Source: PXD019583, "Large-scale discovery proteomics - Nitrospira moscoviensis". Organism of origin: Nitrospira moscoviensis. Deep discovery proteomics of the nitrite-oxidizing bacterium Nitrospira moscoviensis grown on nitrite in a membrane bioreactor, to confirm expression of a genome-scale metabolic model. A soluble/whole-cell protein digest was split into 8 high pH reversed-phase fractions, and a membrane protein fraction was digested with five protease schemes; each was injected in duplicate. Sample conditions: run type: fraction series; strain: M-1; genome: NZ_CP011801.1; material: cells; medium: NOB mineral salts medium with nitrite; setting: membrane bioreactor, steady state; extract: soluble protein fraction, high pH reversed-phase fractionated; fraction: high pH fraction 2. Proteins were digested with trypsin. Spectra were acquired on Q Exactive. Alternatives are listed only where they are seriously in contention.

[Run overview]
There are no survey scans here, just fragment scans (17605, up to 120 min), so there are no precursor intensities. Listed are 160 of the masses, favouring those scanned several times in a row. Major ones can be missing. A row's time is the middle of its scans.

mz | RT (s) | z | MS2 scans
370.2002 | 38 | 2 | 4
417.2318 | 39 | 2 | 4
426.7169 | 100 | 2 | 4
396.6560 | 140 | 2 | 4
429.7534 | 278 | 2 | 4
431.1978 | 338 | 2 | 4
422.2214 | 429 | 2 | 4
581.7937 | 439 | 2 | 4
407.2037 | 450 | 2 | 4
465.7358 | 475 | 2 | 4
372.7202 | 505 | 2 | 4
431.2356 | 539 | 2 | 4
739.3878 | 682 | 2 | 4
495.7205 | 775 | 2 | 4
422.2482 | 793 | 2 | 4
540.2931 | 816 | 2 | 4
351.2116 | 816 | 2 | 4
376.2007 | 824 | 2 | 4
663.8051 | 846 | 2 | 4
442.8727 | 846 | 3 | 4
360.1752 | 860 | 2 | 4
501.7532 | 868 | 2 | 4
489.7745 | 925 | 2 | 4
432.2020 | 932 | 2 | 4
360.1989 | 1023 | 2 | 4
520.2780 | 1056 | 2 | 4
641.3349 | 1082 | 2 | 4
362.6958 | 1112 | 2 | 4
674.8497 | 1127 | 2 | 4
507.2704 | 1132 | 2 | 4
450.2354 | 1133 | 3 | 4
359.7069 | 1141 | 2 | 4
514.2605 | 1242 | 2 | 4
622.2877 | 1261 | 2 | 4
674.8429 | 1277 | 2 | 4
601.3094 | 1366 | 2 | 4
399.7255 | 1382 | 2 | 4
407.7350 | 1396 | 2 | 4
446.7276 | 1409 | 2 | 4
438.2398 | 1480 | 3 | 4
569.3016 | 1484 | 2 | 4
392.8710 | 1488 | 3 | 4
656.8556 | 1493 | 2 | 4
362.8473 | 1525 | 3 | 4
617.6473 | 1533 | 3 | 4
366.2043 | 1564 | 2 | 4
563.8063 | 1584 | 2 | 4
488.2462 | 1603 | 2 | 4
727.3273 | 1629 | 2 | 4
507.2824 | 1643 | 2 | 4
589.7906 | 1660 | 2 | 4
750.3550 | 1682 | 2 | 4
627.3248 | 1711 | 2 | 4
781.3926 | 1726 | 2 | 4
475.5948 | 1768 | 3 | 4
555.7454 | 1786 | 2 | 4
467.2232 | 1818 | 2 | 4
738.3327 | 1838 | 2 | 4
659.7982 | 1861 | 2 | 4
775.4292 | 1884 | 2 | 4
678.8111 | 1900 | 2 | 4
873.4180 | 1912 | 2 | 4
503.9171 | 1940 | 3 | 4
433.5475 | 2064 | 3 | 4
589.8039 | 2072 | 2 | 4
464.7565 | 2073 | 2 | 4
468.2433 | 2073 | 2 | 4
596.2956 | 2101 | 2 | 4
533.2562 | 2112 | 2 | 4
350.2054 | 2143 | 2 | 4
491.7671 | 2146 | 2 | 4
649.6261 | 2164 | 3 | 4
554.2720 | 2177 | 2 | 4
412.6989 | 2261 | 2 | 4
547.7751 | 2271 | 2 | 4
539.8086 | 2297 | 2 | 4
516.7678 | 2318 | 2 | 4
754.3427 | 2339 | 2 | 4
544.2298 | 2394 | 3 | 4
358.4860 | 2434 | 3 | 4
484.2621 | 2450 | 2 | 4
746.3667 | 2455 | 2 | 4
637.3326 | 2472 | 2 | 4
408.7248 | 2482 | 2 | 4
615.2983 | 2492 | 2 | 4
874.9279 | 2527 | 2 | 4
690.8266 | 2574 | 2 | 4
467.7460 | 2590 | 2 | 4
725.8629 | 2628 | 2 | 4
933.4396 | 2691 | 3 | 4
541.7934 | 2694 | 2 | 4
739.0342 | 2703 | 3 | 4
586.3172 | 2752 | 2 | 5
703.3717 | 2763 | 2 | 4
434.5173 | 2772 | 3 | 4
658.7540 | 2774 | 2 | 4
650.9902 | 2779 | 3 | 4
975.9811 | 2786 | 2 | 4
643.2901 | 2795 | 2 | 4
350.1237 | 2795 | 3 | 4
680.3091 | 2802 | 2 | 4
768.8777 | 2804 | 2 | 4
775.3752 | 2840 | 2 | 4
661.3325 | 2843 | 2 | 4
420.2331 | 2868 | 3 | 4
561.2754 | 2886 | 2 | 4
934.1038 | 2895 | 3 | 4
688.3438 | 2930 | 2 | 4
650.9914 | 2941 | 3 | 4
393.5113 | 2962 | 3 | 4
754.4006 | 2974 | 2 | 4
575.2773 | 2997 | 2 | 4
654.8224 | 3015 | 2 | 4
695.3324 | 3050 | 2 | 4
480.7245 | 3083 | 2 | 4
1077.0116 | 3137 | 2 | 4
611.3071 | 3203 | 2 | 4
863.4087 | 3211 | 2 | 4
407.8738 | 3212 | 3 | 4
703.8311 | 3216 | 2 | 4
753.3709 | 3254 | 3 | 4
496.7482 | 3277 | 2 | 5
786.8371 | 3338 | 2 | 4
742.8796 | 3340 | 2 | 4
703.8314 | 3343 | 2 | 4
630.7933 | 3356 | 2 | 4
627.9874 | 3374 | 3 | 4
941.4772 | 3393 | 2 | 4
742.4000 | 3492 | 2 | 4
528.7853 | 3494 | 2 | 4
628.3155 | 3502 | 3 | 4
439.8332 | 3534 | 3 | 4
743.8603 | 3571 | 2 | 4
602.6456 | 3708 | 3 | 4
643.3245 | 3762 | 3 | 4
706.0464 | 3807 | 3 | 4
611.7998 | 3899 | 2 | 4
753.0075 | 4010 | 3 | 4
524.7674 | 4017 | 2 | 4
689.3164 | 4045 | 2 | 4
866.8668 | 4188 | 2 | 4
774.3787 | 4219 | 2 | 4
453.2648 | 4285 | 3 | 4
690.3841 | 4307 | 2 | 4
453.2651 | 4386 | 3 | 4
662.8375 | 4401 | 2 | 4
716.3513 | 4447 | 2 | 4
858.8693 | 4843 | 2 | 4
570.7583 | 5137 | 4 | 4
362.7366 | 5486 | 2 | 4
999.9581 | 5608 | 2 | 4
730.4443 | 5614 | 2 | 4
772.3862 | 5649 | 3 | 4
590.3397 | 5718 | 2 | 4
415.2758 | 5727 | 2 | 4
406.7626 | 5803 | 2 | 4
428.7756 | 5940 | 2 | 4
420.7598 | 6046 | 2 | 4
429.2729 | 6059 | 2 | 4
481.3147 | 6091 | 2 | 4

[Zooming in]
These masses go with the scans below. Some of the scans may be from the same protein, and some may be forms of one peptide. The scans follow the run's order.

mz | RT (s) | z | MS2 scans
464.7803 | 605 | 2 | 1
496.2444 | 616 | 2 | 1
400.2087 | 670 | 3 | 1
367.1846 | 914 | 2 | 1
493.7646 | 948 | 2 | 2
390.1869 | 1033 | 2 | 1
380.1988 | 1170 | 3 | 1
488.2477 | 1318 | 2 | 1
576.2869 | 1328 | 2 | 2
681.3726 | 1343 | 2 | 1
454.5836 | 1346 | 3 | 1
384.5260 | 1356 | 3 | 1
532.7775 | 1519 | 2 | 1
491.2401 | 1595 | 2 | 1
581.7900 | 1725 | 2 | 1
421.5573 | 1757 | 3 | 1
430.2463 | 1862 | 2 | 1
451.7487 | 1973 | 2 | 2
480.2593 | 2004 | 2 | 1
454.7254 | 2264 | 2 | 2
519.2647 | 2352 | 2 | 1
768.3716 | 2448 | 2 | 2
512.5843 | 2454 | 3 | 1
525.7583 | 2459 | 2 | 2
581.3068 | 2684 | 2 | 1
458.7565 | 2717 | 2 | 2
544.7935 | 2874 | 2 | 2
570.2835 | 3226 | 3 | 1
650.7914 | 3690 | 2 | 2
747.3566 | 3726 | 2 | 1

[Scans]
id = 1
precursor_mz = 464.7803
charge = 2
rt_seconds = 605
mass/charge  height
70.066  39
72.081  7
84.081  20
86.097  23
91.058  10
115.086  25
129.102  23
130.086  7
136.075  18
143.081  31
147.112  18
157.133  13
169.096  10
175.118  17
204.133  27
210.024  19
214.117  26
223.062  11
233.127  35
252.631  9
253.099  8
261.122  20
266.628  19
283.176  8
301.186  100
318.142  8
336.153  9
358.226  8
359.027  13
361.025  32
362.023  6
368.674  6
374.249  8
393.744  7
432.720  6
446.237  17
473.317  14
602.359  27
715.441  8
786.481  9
Fragment ions:
immonium V	72.08
immonium K-NH3	84.08
immonium L/I	86.10
a2	115.09
b2	143.08
y1	175.12
b3	214.12
y6++	358.23
y3	374.25
y7++	393.74
y4	473.32
y5	602.36
y6	715.44
y7	786.48
Best candidate: AAALEVAKR (confidence 99%)

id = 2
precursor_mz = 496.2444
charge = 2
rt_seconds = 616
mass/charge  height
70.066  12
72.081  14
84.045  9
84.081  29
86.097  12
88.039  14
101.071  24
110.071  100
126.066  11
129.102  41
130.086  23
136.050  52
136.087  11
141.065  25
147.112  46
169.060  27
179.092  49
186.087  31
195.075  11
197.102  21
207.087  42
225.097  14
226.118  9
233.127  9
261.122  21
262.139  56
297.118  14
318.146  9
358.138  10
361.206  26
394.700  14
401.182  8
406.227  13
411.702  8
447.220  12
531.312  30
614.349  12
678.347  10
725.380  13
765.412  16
Fragment ions:
immonium V	72.08
immonium Q-NH3	84.05
immonium K-NH3	84.08
immonium L/I	86.10
immonium D	88.04
immonium Q	101.07
y1-H2O	129.10
y1-NH3	130.09
y1	147.11
b2-NH3	169.06
b2	186.09
y2	262.14
b3-NH3	297.12
internal M(ox)GL	318.15
y3	361.21
y7-H2O++	394.70
y5	531.31
y6-CH4SO	614.35
y6	678.35
Best candidate: ANQM(ox)GLVDK (confidence 99%)

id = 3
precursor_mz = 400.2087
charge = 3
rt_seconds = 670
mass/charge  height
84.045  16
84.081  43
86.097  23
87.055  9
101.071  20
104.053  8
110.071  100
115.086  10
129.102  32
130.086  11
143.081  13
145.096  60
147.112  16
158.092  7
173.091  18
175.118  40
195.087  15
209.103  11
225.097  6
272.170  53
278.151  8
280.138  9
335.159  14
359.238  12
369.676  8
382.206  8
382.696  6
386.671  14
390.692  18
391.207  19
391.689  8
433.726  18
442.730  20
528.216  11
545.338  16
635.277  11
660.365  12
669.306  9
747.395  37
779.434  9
Fragment ions:
immonium L/I	86.10
immonium H	110.07
internal AA-CO	115.09
internal AA	143.08
a2	145.10
y1-NH3	158.09
b2	173.09
y1	175.12
internal AH	209.10
internal HS	225.10
internal AAH	280.14
y3	359.24
y8-H2O++	433.73
y8++	442.73
y5	545.34
y6	660.37
y7	747.40
Best candidate: TAAAHSDSVAIR (confidence 99%)

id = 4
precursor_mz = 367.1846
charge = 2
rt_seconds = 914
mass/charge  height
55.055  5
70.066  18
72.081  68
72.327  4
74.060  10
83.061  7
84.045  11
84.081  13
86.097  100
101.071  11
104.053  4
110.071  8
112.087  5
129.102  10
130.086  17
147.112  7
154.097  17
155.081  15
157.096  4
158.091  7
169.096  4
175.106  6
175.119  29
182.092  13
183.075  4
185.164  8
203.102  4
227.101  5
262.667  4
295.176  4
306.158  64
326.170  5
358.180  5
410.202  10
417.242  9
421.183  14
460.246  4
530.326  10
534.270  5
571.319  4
Fragment ions: no assignments
Best candidate: unknown

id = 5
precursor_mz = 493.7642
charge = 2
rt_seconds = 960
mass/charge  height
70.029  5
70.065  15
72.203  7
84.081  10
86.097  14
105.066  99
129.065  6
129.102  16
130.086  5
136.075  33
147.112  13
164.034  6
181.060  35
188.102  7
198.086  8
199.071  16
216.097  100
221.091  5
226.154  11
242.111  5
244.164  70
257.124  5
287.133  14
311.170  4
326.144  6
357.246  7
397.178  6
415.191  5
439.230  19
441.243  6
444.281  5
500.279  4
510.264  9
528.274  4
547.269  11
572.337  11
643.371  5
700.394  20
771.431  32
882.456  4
Fragment ions:
immonium P	70.07
immonium K-NH3	84.08
immonium L/I	86.10
internal AG	129.07
y1-H2O	129.10
y1-NH3	130.09
y1	147.11
a2	188.10
b2-H2O	198.09
b2-NH3	199.07
b2	216.10
y2-H2O	226.15
y2	244.16
internal QAG	257.12
b3	287.13
b4-H2O	326.14
y3	357.25
b5-H2O	397.18
b5	415.19
y10-H2O++	441.24
y4	444.28
y6	572.34
y7	643.37
y8	700.39
y9	771.43
y10-NH3	882.46
Best candidate: SQAGAGASLPK (confidence 99%)

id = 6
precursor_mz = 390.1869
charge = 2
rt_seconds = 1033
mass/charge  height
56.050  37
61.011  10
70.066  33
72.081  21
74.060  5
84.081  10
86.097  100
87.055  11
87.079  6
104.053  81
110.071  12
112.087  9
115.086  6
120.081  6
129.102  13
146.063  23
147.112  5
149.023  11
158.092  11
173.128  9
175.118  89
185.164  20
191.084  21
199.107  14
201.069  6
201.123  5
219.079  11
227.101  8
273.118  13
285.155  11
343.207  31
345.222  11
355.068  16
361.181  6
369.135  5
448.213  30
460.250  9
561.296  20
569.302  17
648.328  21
Fragment ions:
immonium L/I	86.10
immonium M	104.05
immonium R-NH3	112.09
y1-NH3	158.09
internal SL-CO	173.13
y1	175.12
a2	191.08
b2-H2O	201.07
internal SL	201.12
b2	219.08
y2-NH3	273.12
y3	361.18
y4	448.21
y5	561.30
y6	648.33
Best candidate: MSLSADR (confidence 99%)

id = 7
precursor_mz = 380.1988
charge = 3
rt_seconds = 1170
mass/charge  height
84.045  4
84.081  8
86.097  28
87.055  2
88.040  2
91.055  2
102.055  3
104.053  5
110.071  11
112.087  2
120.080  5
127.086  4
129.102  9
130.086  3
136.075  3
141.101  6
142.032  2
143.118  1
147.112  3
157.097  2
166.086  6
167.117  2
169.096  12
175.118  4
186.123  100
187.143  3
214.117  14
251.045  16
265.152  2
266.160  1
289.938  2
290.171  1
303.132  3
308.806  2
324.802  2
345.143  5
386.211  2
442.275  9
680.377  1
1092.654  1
Fragment ions:
immonium E-H2O	84.05
immonium L/I	86.10
immonium D	88.04
immonium E	102.06
immonium H	110.07
immonium R-NH3	112.09
y1	175.12
a2	187.14
y5++	290.17
y4	442.28
y6	680.38
Best candidate: ITDETHPLGR (confidence 90%)

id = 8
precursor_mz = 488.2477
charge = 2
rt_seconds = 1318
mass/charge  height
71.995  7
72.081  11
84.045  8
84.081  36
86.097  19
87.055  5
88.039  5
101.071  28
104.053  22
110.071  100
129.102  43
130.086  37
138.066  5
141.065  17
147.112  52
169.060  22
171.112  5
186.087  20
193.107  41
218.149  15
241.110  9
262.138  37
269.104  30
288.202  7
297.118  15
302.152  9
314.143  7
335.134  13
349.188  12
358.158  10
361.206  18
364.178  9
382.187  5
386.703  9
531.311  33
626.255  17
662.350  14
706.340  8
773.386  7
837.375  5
Compared with scan 2, this peptide measures about 15.99 Da lighter. Recurring here: that scan's b2, y1, y2, y3 and y5. Shifted by that mass: that scan's y6 to 662.35.
Fragment ions:
immonium V	72.08
immonium Q-NH3	84.05
immonium K-NH3	84.08
immonium L/I	86.10
immonium N	87.06
immonium D	88.04
immonium Q	101.07
immonium M	104.05
y1-H2O	129.10
y1-NH3	130.09
y1	147.11
b2-NH3	169.06
internal GL	171.11
b2	186.09
y2	262.14
b3-NH3	297.12
internal MGL	302.15
b3	314.14
y3	361.21
y7-H2O++	386.70
y5	531.31
y6	662.35
y7-NH3	773.39
Best candidate: ANQMGLVDK (confidence 99%)
Apparently also in the isolation window: HMLEDMAK/2 at m/z 487.72, with y2 218.15, b2 269.10, y3 349.19, b3 382.19, b5 626.26, y6 706.34, y7 837.38

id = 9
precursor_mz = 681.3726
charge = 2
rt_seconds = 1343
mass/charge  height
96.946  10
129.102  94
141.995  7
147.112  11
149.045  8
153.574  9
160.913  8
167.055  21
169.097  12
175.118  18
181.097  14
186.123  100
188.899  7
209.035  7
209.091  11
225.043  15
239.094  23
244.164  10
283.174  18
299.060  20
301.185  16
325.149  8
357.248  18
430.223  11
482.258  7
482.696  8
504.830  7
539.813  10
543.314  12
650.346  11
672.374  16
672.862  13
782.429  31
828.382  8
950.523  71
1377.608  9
Fragment ions:
y1-H2O	129.10
y1	147.11
b2-H2O	209.09
y2	244.16
y3-H2O	283.17
y3	301.19
y4	430.22
internal PAALE	482.26
y11++	539.81
y5	543.31
p-H2O++	672.37
p-NH3++	672.86
y8	782.43
y10	950.52
Best candidate: EPGKPAPAALEGPK (confidence 99%)

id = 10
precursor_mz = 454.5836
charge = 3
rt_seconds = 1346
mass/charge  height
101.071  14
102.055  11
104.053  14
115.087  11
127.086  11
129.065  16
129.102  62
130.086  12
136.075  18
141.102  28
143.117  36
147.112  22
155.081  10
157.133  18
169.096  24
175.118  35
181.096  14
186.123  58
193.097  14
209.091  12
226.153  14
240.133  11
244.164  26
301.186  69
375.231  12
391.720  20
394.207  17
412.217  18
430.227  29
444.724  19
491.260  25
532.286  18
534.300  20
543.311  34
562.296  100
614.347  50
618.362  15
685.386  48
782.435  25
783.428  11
Same neutral mass as scan 9, in a different charge state and at about the same time. Recurring here: that scan's y1, y2, y3, y4, y5 and y8.
Fragment ions:
a1	102.06
internal PG-CO	127.09
y1-H2O	129.10
y1-NH3	130.09
internal PA-CO	141.10
y1	147.11
internal PG	155.08
internal PA	169.10
internal GK	186.12
b2-H2O	209.09
y2-H2O	226.15
internal APA	240.13
y2	244.16
y3	301.19
y8++	391.72
b4-H2O	394.21
b4	412.22
y4	430.23
b5-H2O	491.26
y5	543.31
b6-H2O	562.30
y6	614.35
y7	685.39
y8	782.44
Best candidate: EPGKPAPAALEGPK (confidence 99%)

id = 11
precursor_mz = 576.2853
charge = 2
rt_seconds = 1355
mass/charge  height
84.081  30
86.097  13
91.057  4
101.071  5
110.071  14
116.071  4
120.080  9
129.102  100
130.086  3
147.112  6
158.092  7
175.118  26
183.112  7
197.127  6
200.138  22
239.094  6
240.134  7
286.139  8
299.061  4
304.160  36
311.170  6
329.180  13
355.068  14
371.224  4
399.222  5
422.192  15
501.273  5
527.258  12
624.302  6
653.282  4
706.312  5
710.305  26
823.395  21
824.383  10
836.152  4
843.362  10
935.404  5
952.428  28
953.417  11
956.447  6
Fragment ions:
immonium K-NH3	84.08
immonium L/I	86.10
immonium F	120.08
y1-NH3	158.09
y1	175.12
b2-NH3	183.11
b2	200.14
y2	304.16
b3-H2O	311.17
b3	329.18
internal KEL	371.22
y5	653.28
y6	710.31
y7	823.40
y8-NH3	935.40
y8	952.43
Best candidate: AKELGFSDER (confidence 99%)

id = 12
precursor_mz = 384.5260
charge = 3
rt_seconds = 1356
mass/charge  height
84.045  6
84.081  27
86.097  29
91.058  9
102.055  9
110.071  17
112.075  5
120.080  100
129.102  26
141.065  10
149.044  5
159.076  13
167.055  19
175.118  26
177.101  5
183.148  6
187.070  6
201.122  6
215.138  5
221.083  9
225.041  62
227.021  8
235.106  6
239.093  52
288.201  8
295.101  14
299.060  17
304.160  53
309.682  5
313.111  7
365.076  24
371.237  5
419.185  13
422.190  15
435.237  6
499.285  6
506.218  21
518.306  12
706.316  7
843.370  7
Fragment ions:
immonium E-H2O	84.05
immonium K-NH3	84.08
immonium L/I	86.10
immonium E	102.06
immonium F	120.08
y1	175.12
y2	304.16
y3	419.19
b5	499.29
y4	506.22
Best candidate: AKELGFSDER (confidence 99%)

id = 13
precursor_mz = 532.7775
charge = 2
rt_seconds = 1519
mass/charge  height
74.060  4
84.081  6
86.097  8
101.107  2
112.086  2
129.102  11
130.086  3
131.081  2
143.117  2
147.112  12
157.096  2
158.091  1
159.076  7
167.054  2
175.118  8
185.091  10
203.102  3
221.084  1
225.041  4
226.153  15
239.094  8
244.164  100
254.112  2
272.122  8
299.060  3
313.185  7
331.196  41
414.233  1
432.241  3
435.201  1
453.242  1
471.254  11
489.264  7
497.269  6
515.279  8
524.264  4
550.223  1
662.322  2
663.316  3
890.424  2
Fragment ions:
immonium T	74.06
immonium L/I	86.10
immonium R-NH3	112.09
y1-NH3	158.09
y1	175.12
p-NH3++	524.26
b6	662.32
b8	890.42
Best candidate: RDATFAIDR (confidence 45%)

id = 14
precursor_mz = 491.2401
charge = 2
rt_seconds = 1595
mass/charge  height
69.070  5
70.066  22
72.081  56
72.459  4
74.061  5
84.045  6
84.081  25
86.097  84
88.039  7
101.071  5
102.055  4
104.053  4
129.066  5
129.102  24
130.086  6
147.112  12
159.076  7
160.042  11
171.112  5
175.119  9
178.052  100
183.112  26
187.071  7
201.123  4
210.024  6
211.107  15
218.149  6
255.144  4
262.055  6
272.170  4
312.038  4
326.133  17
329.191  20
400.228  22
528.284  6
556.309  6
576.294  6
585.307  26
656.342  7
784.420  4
Fragment ions:
immonium P	70.07
immonium V	72.08
a1	84.05
immonium D	88.04
immonium Q	101.07
internal AG	129.07
internal DA-CO	159.08
y1	175.12
a2	183.11
internal DA	187.07
b2	211.11
y2-NH3	255.14
y2	272.17
b3	326.13
y3	329.19
y4	400.23
y5	528.28
y6	585.31
y7	656.34
Best candidate: (pyro)-QVDAGQAGPR (confidence 99%)

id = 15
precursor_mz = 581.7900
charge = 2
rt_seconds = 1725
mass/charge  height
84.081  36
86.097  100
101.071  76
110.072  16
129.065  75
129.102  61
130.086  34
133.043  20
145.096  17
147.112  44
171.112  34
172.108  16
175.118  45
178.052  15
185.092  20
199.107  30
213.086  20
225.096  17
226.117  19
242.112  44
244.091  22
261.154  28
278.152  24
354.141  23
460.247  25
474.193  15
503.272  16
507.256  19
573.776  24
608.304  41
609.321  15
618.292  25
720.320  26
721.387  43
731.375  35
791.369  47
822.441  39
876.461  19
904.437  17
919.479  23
Fragment ions:
immonium K-NH3	84.08
immonium L/I	86.10
a2	101.07
b2	129.07
y1-H2O	129.10
y1-NH3	130.09
y1	147.11
internal PT-CO	171.11
internal DP-CO	185.09
internal PT	199.11
internal DP	213.09
b3	244.09
y2	278.15
y8++	460.25
y4	507.26
y5	608.30
y6	721.39
y7	822.44
y8	919.48
Best candidate: GADPTLTTQMK (confidence 99%)

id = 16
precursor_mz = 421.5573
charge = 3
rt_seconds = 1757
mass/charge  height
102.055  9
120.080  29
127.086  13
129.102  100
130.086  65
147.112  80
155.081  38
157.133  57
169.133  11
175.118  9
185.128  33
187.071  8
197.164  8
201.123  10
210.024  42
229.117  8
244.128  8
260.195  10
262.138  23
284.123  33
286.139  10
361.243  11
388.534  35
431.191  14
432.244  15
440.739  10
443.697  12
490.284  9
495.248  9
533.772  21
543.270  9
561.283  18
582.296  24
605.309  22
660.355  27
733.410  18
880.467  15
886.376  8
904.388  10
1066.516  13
Fragment ions:
immonium E	102.06
immonium F	120.08
y1-H2O	129.10
y1-NH3	130.09
y1	147.11
a2	169.13
y2	260.20
internal PGE	284.12
y3	361.24
y10+++	388.53
internal PGEF	431.19
y7++	440.74
y4	490.28
y9++	533.77
y10++	582.30
y5	605.31
y6	733.41
y7	880.47
Best candidate: VPGEFKDETIK (confidence 99%)

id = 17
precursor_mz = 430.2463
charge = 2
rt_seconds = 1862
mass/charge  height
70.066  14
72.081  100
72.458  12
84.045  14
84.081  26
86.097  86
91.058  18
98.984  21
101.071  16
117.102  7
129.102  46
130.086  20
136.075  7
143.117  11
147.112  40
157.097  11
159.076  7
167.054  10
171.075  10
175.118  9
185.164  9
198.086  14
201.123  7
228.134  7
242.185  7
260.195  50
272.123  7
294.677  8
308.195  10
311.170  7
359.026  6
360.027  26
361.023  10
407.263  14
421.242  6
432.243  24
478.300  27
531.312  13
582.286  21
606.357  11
Fragment ions:
immonium V	72.08
immonium Q-NH3	84.05
immonium K-NH3	84.08
immonium L/I	86.10
a1	101.07
y1-H2O	129.10
y1-NH3	130.09
y1	147.11
internal VG	157.10
b2-H2O	198.09
internal SL	201.12
y2-H2O	242.19
y2	260.20
internal VGD	272.12
b3-H2O	311.17
p-H2O++	421.24
y4	432.24
y5	531.31
b6-H2O	582.29
Best candidate: QSLVGDLK (confidence 99%)

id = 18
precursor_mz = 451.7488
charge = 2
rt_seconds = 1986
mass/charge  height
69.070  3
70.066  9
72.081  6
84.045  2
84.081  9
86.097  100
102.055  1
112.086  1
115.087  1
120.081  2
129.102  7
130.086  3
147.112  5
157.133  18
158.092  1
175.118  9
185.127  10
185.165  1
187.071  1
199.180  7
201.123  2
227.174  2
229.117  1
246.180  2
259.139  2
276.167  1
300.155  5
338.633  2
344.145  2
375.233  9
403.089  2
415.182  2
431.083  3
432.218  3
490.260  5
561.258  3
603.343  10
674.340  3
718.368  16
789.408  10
Fragment ions:
immonium V	72.08
immonium L/I	86.10
immonium R-NH3	112.09
a2	157.13
y1-NH3	158.09
y1	175.12
b2	185.13
internal AD	187.07
internal VT	201.12
internal DL	229.12
y2-NH3	259.14
y2	276.17
b3	300.16
internal DLD	344.15
y3	375.23
internal ADLD	415.18
y4	490.26
y5	603.34
y6	718.37
y7	789.41
Best candidate: IADLDVTR (confidence 99%)

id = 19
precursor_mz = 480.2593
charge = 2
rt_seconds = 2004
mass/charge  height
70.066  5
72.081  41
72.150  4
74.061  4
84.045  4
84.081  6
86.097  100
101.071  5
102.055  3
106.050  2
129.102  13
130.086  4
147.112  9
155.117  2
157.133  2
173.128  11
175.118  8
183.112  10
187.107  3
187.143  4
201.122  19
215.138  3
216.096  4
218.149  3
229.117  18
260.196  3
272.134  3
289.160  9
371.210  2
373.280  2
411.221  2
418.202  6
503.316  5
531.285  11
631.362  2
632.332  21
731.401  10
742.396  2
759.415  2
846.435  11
Fragment ions:
immonium V	72.08
immonium T	74.06
immonium E-H2O	84.05
immonium L/I	86.10
immonium E	102.06
y1	175.12
internal TI-CO	187.14
a2	201.12
internal TI	215.14
b2	229.12
y2-NH3	272.13
y2	289.16
b4-H2O	411.22
y3	418.20
y4	531.29
y5	632.33
y6	731.40
y7	846.44
Best candidate: LDVTIENR (confidence 99%)

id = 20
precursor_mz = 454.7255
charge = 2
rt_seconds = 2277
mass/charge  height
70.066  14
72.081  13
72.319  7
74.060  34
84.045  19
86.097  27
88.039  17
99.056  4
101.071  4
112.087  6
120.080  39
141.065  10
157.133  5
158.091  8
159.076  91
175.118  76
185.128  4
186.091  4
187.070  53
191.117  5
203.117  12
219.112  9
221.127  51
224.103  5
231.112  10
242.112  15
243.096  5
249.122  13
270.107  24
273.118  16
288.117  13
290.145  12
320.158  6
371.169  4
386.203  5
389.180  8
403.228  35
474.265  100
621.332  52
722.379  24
Fragment ions:
immonium T	74.06
immonium L/I	86.10
a1	88.04
immonium R-NH3	112.09
immonium F	120.08
internal AI-CO	157.13
y1-NH3	158.09
a2	159.08
y1	175.12
internal AI	185.13
b2	187.07
internal FA-CO	191.12
internal FA	219.11
internal TF-CO	221.13
internal TF-H2O	231.11
internal TF	249.12
b3-H2O	270.11
y2-NH3	273.12
b3	288.12
y2	290.15
internal ATF	320.16
y3-NH3	386.20
y3	403.23
y4	474.27
y5	621.33
y6	722.38
Best candidate: DATFAIDR (confidence 99%)

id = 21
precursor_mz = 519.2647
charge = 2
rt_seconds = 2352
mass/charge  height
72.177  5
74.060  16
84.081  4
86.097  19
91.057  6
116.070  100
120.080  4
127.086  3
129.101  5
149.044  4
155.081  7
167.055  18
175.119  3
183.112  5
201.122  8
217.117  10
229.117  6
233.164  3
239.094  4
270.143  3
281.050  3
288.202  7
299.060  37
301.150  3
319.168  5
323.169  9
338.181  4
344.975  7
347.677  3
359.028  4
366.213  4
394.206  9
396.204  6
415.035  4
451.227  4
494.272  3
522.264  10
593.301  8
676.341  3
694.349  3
Fragment ions:
immonium T	74.06
immonium L/I	86.10
y1	116.07
internal PG-CO	127.09
internal PG	155.08
a2	201.12
y2	217.12
b2	229.12
y3-H2O	270.14
internal GAAT	301.15
internal PGPA	323.17
internal PGPAA	394.21
internal PGPAAG	451.23
y9-H2O	694.35
Best candidate: LDPGPAAGAATP (confidence 90%)

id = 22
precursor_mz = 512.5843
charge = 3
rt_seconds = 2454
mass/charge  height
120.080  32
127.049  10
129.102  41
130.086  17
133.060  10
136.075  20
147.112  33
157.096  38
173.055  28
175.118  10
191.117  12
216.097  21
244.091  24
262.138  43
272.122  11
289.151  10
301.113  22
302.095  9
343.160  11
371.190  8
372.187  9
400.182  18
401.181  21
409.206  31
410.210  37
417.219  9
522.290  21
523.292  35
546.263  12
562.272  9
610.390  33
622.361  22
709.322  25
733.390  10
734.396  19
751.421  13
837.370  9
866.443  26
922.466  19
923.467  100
Fragment ions:
immonium Y	136.08
y1	175.12
b2	216.10
y3	417.22
y4	546.26
y5	709.32
Best candidate: SQLEQLQYEQNR (confidence 90%)

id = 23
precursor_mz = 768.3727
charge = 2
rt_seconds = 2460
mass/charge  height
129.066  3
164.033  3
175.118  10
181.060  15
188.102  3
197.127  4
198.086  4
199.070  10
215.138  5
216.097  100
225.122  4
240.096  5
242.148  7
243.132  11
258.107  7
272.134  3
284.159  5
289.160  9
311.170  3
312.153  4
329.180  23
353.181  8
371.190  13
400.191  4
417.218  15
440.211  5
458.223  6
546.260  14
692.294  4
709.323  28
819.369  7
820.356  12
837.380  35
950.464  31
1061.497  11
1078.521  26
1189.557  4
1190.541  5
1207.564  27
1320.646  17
Same neutral mass as scan 22, in a different charge state and at about the same time. Recurring here: that scan's b2, y1, y3, y4 and y5.
Fragment ions:
y1	175.12
a2	188.10
b2-H2O	198.09
b2-NH3	199.07
internal LE-CO	215.14
b2	216.10
internal LE-H2O	225.12
internal EQ-H2O	240.10
internal QL	242.15
internal LE	243.13
internal EQ	258.11
y2-NH3	272.13
y2	289.16
b3-H2O	311.17
b3-NH3	312.15
b3	329.18
internal QLE-H2O	353.18
internal QLE	371.19
y3-NH3	400.19
y3	417.22
b4-H2O	440.21
b4	458.22
y4	546.26
y5-NH3	692.29
y5	709.32
y6-H2O	819.37
y6-NH3	820.36
y6	837.38
y7	950.46
y8-NH3	1061.50
y8	1078.52
y9-H2O	1189.56
y9-NH3	1190.54
y9	1207.56
y10	1320.65
Best candidate: SQLEQLQYEQNR (confidence 99%)

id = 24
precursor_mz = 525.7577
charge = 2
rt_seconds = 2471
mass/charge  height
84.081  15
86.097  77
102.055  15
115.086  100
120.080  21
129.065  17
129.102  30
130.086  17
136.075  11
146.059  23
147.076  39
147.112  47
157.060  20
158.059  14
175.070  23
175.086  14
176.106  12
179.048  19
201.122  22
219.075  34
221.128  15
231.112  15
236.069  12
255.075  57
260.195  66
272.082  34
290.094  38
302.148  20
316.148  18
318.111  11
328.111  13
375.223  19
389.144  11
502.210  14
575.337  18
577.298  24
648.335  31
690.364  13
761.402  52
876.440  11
Fragment ions:
immonium K-NH3	84.08
immonium L/I	86.10
immonium E	102.06
internal AG	129.07
y1-H2O	129.10
y1-NH3	130.09
a2	147.08
y1	147.11
b2-H2O	157.06
b2	175.07
y2	260.20
b3	290.09
internal SDL	316.15
internal GME	318.11
internal AGME	389.14
y5	577.30
y6	648.34
y8	876.44
Best candidate: SSDLAGMELK (confidence 99%)

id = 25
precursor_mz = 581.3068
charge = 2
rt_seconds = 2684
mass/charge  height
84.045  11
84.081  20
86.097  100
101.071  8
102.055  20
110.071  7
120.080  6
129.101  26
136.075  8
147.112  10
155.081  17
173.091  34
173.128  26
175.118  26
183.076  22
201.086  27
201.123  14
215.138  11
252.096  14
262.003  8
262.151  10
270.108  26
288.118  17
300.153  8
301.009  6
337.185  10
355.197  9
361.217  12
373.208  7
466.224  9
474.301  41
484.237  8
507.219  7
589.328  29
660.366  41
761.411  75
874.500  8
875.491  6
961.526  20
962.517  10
Fragment ions:
immonium E-H2O	84.05
immonium L/I	86.10
a1	102.06
a2	173.09
internal SL-CO	173.13
y1	175.12
b2-H2O	183.08
b2	201.09
internal SL	201.12
internal LT	215.14
y2	262.15
b3-H2O	270.11
b3	288.12
internal ADI	300.15
y3	361.22
internal ASLT	373.21
y4	474.30
b5-H2O	484.24
y5	589.33
y6	660.37
y7	761.41
y8	874.50
y9	961.53
Best candidate: EASLTADIVSR (confidence 99%)

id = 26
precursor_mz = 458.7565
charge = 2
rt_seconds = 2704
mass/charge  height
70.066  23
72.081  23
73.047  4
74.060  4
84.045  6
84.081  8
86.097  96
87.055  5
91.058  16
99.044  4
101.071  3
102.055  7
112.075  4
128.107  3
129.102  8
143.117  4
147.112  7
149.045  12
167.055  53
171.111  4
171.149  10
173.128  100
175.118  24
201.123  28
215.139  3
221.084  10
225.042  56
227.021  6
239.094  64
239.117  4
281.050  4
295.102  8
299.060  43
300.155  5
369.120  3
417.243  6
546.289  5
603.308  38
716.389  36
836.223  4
Fragment ions:
immonium E-H2O	84.05
immonium L/I	86.10
immonium E	102.06
internal IG-CO	143.12
internal IG	171.11
a2	173.13
y1	175.12
b2	201.12
internal IGE	300.16
y3	417.24
y4	546.29
y5	603.31
y6	716.39
Best candidate: SIIGEIER (confidence 99%)

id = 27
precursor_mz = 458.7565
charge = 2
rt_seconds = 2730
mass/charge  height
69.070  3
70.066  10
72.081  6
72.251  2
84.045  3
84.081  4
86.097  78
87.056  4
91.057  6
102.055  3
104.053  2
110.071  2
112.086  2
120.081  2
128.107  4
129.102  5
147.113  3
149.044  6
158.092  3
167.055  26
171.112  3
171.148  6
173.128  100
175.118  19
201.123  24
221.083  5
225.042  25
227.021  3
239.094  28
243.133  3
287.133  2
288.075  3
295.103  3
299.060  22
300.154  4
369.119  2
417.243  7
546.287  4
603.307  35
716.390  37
The same precursor as scan 26 and at about the same time. Recurring here: that scan's b2, y1, y3, y4, y5 and y6.
Fragment ions:
immonium E-H2O	84.05
immonium L/I	86.10
immonium E	102.06
immonium R-NH3	112.09
y1-NH3	158.09
internal IG	171.11
a2	173.13
y1	175.12
b2	201.12
internal EI	243.13
y2-NH3	287.13
internal IGE	300.15
y3	417.24
y4	546.29
y5	603.31
y6	716.39
Best candidate: SIIGEIER (confidence 99%)

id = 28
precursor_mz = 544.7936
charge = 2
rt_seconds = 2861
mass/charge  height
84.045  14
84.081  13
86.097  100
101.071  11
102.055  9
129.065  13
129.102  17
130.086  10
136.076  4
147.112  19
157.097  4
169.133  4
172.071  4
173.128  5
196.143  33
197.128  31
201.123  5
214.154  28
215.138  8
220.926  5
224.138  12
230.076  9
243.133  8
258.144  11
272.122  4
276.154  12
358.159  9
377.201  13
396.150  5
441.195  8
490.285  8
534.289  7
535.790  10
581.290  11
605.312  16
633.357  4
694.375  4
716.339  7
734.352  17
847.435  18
Fragment ions:
immonium E-H2O	84.05
immonium K-NH3	84.08
immonium L/I	86.10
a1	101.07
immonium E	102.06
y1-H2O	129.10
y1-NH3	130.09
y1	147.11
internal LT-H2O	197.13
a2	214.15
internal LT	215.14
b2-H2O	224.14
internal LE	243.13
y2-H2O	258.14
y2	276.15
internal LED	358.16
y3	377.20
y4	490.29
p-H2O++	535.79
b5-H2O	581.29
y5	605.31
b6-H2O	694.38
y6-H2O	716.34
y6	734.35
y7	847.44
Best candidate: QILEDLTEK (confidence 99%)

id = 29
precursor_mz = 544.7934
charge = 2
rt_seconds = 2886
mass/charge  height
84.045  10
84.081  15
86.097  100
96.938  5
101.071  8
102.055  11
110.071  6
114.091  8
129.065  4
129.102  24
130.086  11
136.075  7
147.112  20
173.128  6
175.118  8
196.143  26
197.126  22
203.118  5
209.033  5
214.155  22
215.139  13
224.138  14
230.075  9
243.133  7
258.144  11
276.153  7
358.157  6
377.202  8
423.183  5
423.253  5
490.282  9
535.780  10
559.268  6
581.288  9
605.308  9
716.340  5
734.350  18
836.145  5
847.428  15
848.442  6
Same precursor as scan 28 and at about the same time. Shared peaks include scan 28's y1, y2, y3, y4, y5, y6 and y7.
Fragment ions:
immonium E-H2O	84.05
immonium K-NH3	84.08
immonium L/I	86.10
a1	101.07
immonium E	102.06
y1-H2O	129.10
y1-NH3	130.09
y1	147.11
internal LT-H2O	197.13
a2	214.16
internal LT	215.14
b2-H2O	224.14
internal LE	243.13
y2-H2O	258.14
y2	276.15
internal LED	358.16
y3	377.20
y4	490.28
p-H2O++	535.78
b5-H2O	581.29
y5	605.31
y6-H2O	716.34
y6	734.35
y7	847.43
Best candidate: QILEDLTEK (confidence 99%)

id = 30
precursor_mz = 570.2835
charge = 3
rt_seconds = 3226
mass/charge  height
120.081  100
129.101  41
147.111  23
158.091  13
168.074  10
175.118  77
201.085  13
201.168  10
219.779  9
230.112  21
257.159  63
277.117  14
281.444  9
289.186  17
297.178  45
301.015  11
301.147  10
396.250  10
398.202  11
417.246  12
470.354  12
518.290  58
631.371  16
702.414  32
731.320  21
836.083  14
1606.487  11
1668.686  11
Fragment ions:
immonium F	120.08
y1-H2O	129.10
y1	147.11
internal EA	201.09
internal TQ	230.11
internal EF	277.12
y3	289.19
b4-H2O	398.20
y4	417.25
y5	518.29
y6	631.37
y7	702.41
b7	731.32
Best candidate: SKEADAEFEAITQAAK (confidence 90%)

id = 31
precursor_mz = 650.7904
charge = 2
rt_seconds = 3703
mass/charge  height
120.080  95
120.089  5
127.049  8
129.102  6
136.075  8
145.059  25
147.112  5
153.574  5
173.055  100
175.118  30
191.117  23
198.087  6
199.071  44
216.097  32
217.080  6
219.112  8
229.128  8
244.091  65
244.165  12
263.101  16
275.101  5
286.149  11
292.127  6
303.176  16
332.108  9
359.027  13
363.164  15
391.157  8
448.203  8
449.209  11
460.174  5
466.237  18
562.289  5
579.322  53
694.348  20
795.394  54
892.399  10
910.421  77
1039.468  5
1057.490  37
Fragment ions:
immonium F	120.08
immonium Y	136.08
a2	145.06
b2	173.06
y1	175.12
internal AF-CO	191.12
internal DT-H2O	199.07
a3	216.10
internal DT	217.08
internal AF	219.11
b3	244.09
internal FD	263.10
y2-NH3	286.15
internal YQ	292.13
y2	303.18
internal DTD	332.11
a4	363.16
b4	391.16
y3-NH3	449.21
y3	466.24
y4-NH3	562.29
y4	579.32
y5	694.35
y6	795.39
y7	910.42
y8	1057.49
Best candidate: N(deam)GAFDTDLYQR (confidence 98%)

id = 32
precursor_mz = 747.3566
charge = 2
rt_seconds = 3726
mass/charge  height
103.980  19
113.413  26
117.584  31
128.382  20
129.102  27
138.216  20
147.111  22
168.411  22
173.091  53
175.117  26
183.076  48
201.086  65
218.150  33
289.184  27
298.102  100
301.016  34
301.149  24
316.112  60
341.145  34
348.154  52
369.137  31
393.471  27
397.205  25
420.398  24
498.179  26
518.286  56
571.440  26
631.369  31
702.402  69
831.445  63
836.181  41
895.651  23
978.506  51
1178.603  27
Compared with scan 30, this peptide measures about 215.13 Da lighter. The peaks in common include that scan's y1, y3, y5, y6 and y7.
Fragment ions:
y1-H2O	129.10
y1	147.11
a2	173.09
b2-H2O	183.08
b2	201.09
y2	218.15
y3	289.18
b3-H2O	298.10
internal TQA	301.15
b3	316.11
internal AEF	348.15
b4-H2O	369.14
b5-H2O	498.18
y5	518.29
y6	631.37
y7	702.40
y8	831.45
y9	978.51
y11	1178.60
Best candidate: EADAEFEAITQAAK (confidence 99%)

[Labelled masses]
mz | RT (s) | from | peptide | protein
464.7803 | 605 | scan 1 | AAALEVAKR | carB
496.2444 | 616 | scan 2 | ANQM(ox)GLVDK | nusG
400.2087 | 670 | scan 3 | TAAAHSDSVAIR | carB
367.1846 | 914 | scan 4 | unlabelled | -
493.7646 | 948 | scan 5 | SQAGAGASLPK | carB
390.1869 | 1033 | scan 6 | MSLSADR | Putative membrane protein (A0A0K2GFV9)
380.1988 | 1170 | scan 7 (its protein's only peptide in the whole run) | ITDETHPLGR | Lipoprotein (A0A0K2GCF3) (rests on one peptide)
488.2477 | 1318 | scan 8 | ANQMGLVDK | nusG
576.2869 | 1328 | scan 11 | AKELGFSDER | carB
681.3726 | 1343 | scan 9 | EPGKPAPAALEGPK | FlgO domain-containing protein (A0A0K2G9I6)
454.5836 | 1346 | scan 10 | EPGKPAPAALEGPK | FlgO domain-containing protein (A0A0K2G9I6)
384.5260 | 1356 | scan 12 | AKELGFSDER | carB
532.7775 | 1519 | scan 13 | RDATFAIDR (only a guess) | FlgO domain-containing protein (A0A0K2G9I6), if the peptide is right
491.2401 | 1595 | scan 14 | (pyro)-QVDAGQAGPR | nusG
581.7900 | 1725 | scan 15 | GADPTLTTQMK | carB
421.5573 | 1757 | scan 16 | VPGEFKDETIK | Putative Peptidyl-prolyl cis-trans isomerase D (A0A0K2G8J9)
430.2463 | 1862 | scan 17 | QSLVGDLK | Putative membrane protein (A0A0K2GFV9)
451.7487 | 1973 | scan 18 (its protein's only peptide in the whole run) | IADLDVTR | hom (rests on one peptide)
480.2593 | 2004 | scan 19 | LDVTIENR | FlgO domain-containing protein (A0A0K2G9I6)
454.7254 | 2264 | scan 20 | DATFAIDR | FlgO domain-containing protein (A0A0K2G9I6)
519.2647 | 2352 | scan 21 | LDPGPAAGAATP | FlgO domain-containing protein (A0A0K2G9I6)
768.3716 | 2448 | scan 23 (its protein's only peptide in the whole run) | SQLEQLQYEQNR | Uncharacterized protein (A0A0K2GF28) (rests on one peptide)
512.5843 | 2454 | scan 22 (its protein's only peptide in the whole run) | SQLEQLQYEQNR | Uncharacterized protein (A0A0K2GF28) (rests on one peptide)
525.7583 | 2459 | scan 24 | SSDLAGMELK | Putative ATPase, AAA family (A0A0K2G8G9)
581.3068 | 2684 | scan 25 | EASLTADIVSR | Putative membrane protein (A0A0K2GFV9)
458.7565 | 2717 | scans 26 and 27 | SIIGEIER | carB
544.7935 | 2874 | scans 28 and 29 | QILEDLTEK | Putative membrane protein (A0A0K2GFV9)
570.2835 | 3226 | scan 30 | SKEADAEFEAITQAAK | pdxJ
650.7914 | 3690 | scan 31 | N(deam)GAFDTDLYQR | Putative Peptidyl-prolyl cis-trans isomerase D (A0A0K2G8J9)
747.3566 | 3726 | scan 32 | EADAEFEAITQAAK | pdxJ

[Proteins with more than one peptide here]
- Scans 1, 3, 5, 11, 12, 15, 26 and 27: 6 peptides of Carbamoyl phosphate synthase large chain (carB, A0A0K2GFT3). These scans cover residues 368-378, 502-511, 814-821, 941-951, 965-973 and 1029-1040 of its 1084 residues.
- Scans 2, 8 and 14: 2 peptides of Transcription termination/antitermination protein NusG (nusG, A0A0K2G9J3). These scans cover residues 26-34 and 111-120 of its 178 residues.
- Scans 6, 17, 25, 28 and 29: 4 peptides of Putative membrane protein (NITMOv2_3347, A0A0K2GFV9). These scans cover residues 239-255, 490-496 and 570-580 of its 656 residues.
- Scans 9, 10, 19, 20 and 21: 4 peptides of FlgO domain-containing protein (NITMOv2_1088, A0A0K2G9I6). These scans cover residues 172-185, 217-224, 301-308 and 311-322 of its 322 residues. Scan 13 may belong here too.
- Scans 16 and 31: 2 peptides of Putative Peptidyl-prolyl cis-trans isomerase D (NITMOv2_0866, A0A0K2G8J9). These scans cover residues 72-82 and 124-134 of its 232 residues.
- Scans 30 and 32: 2 peptides of Pyridoxine 5'-phosphate synthase (pdxJ, A0A0K2GIY9). These scans cover residues 163-178 of its 237 residues.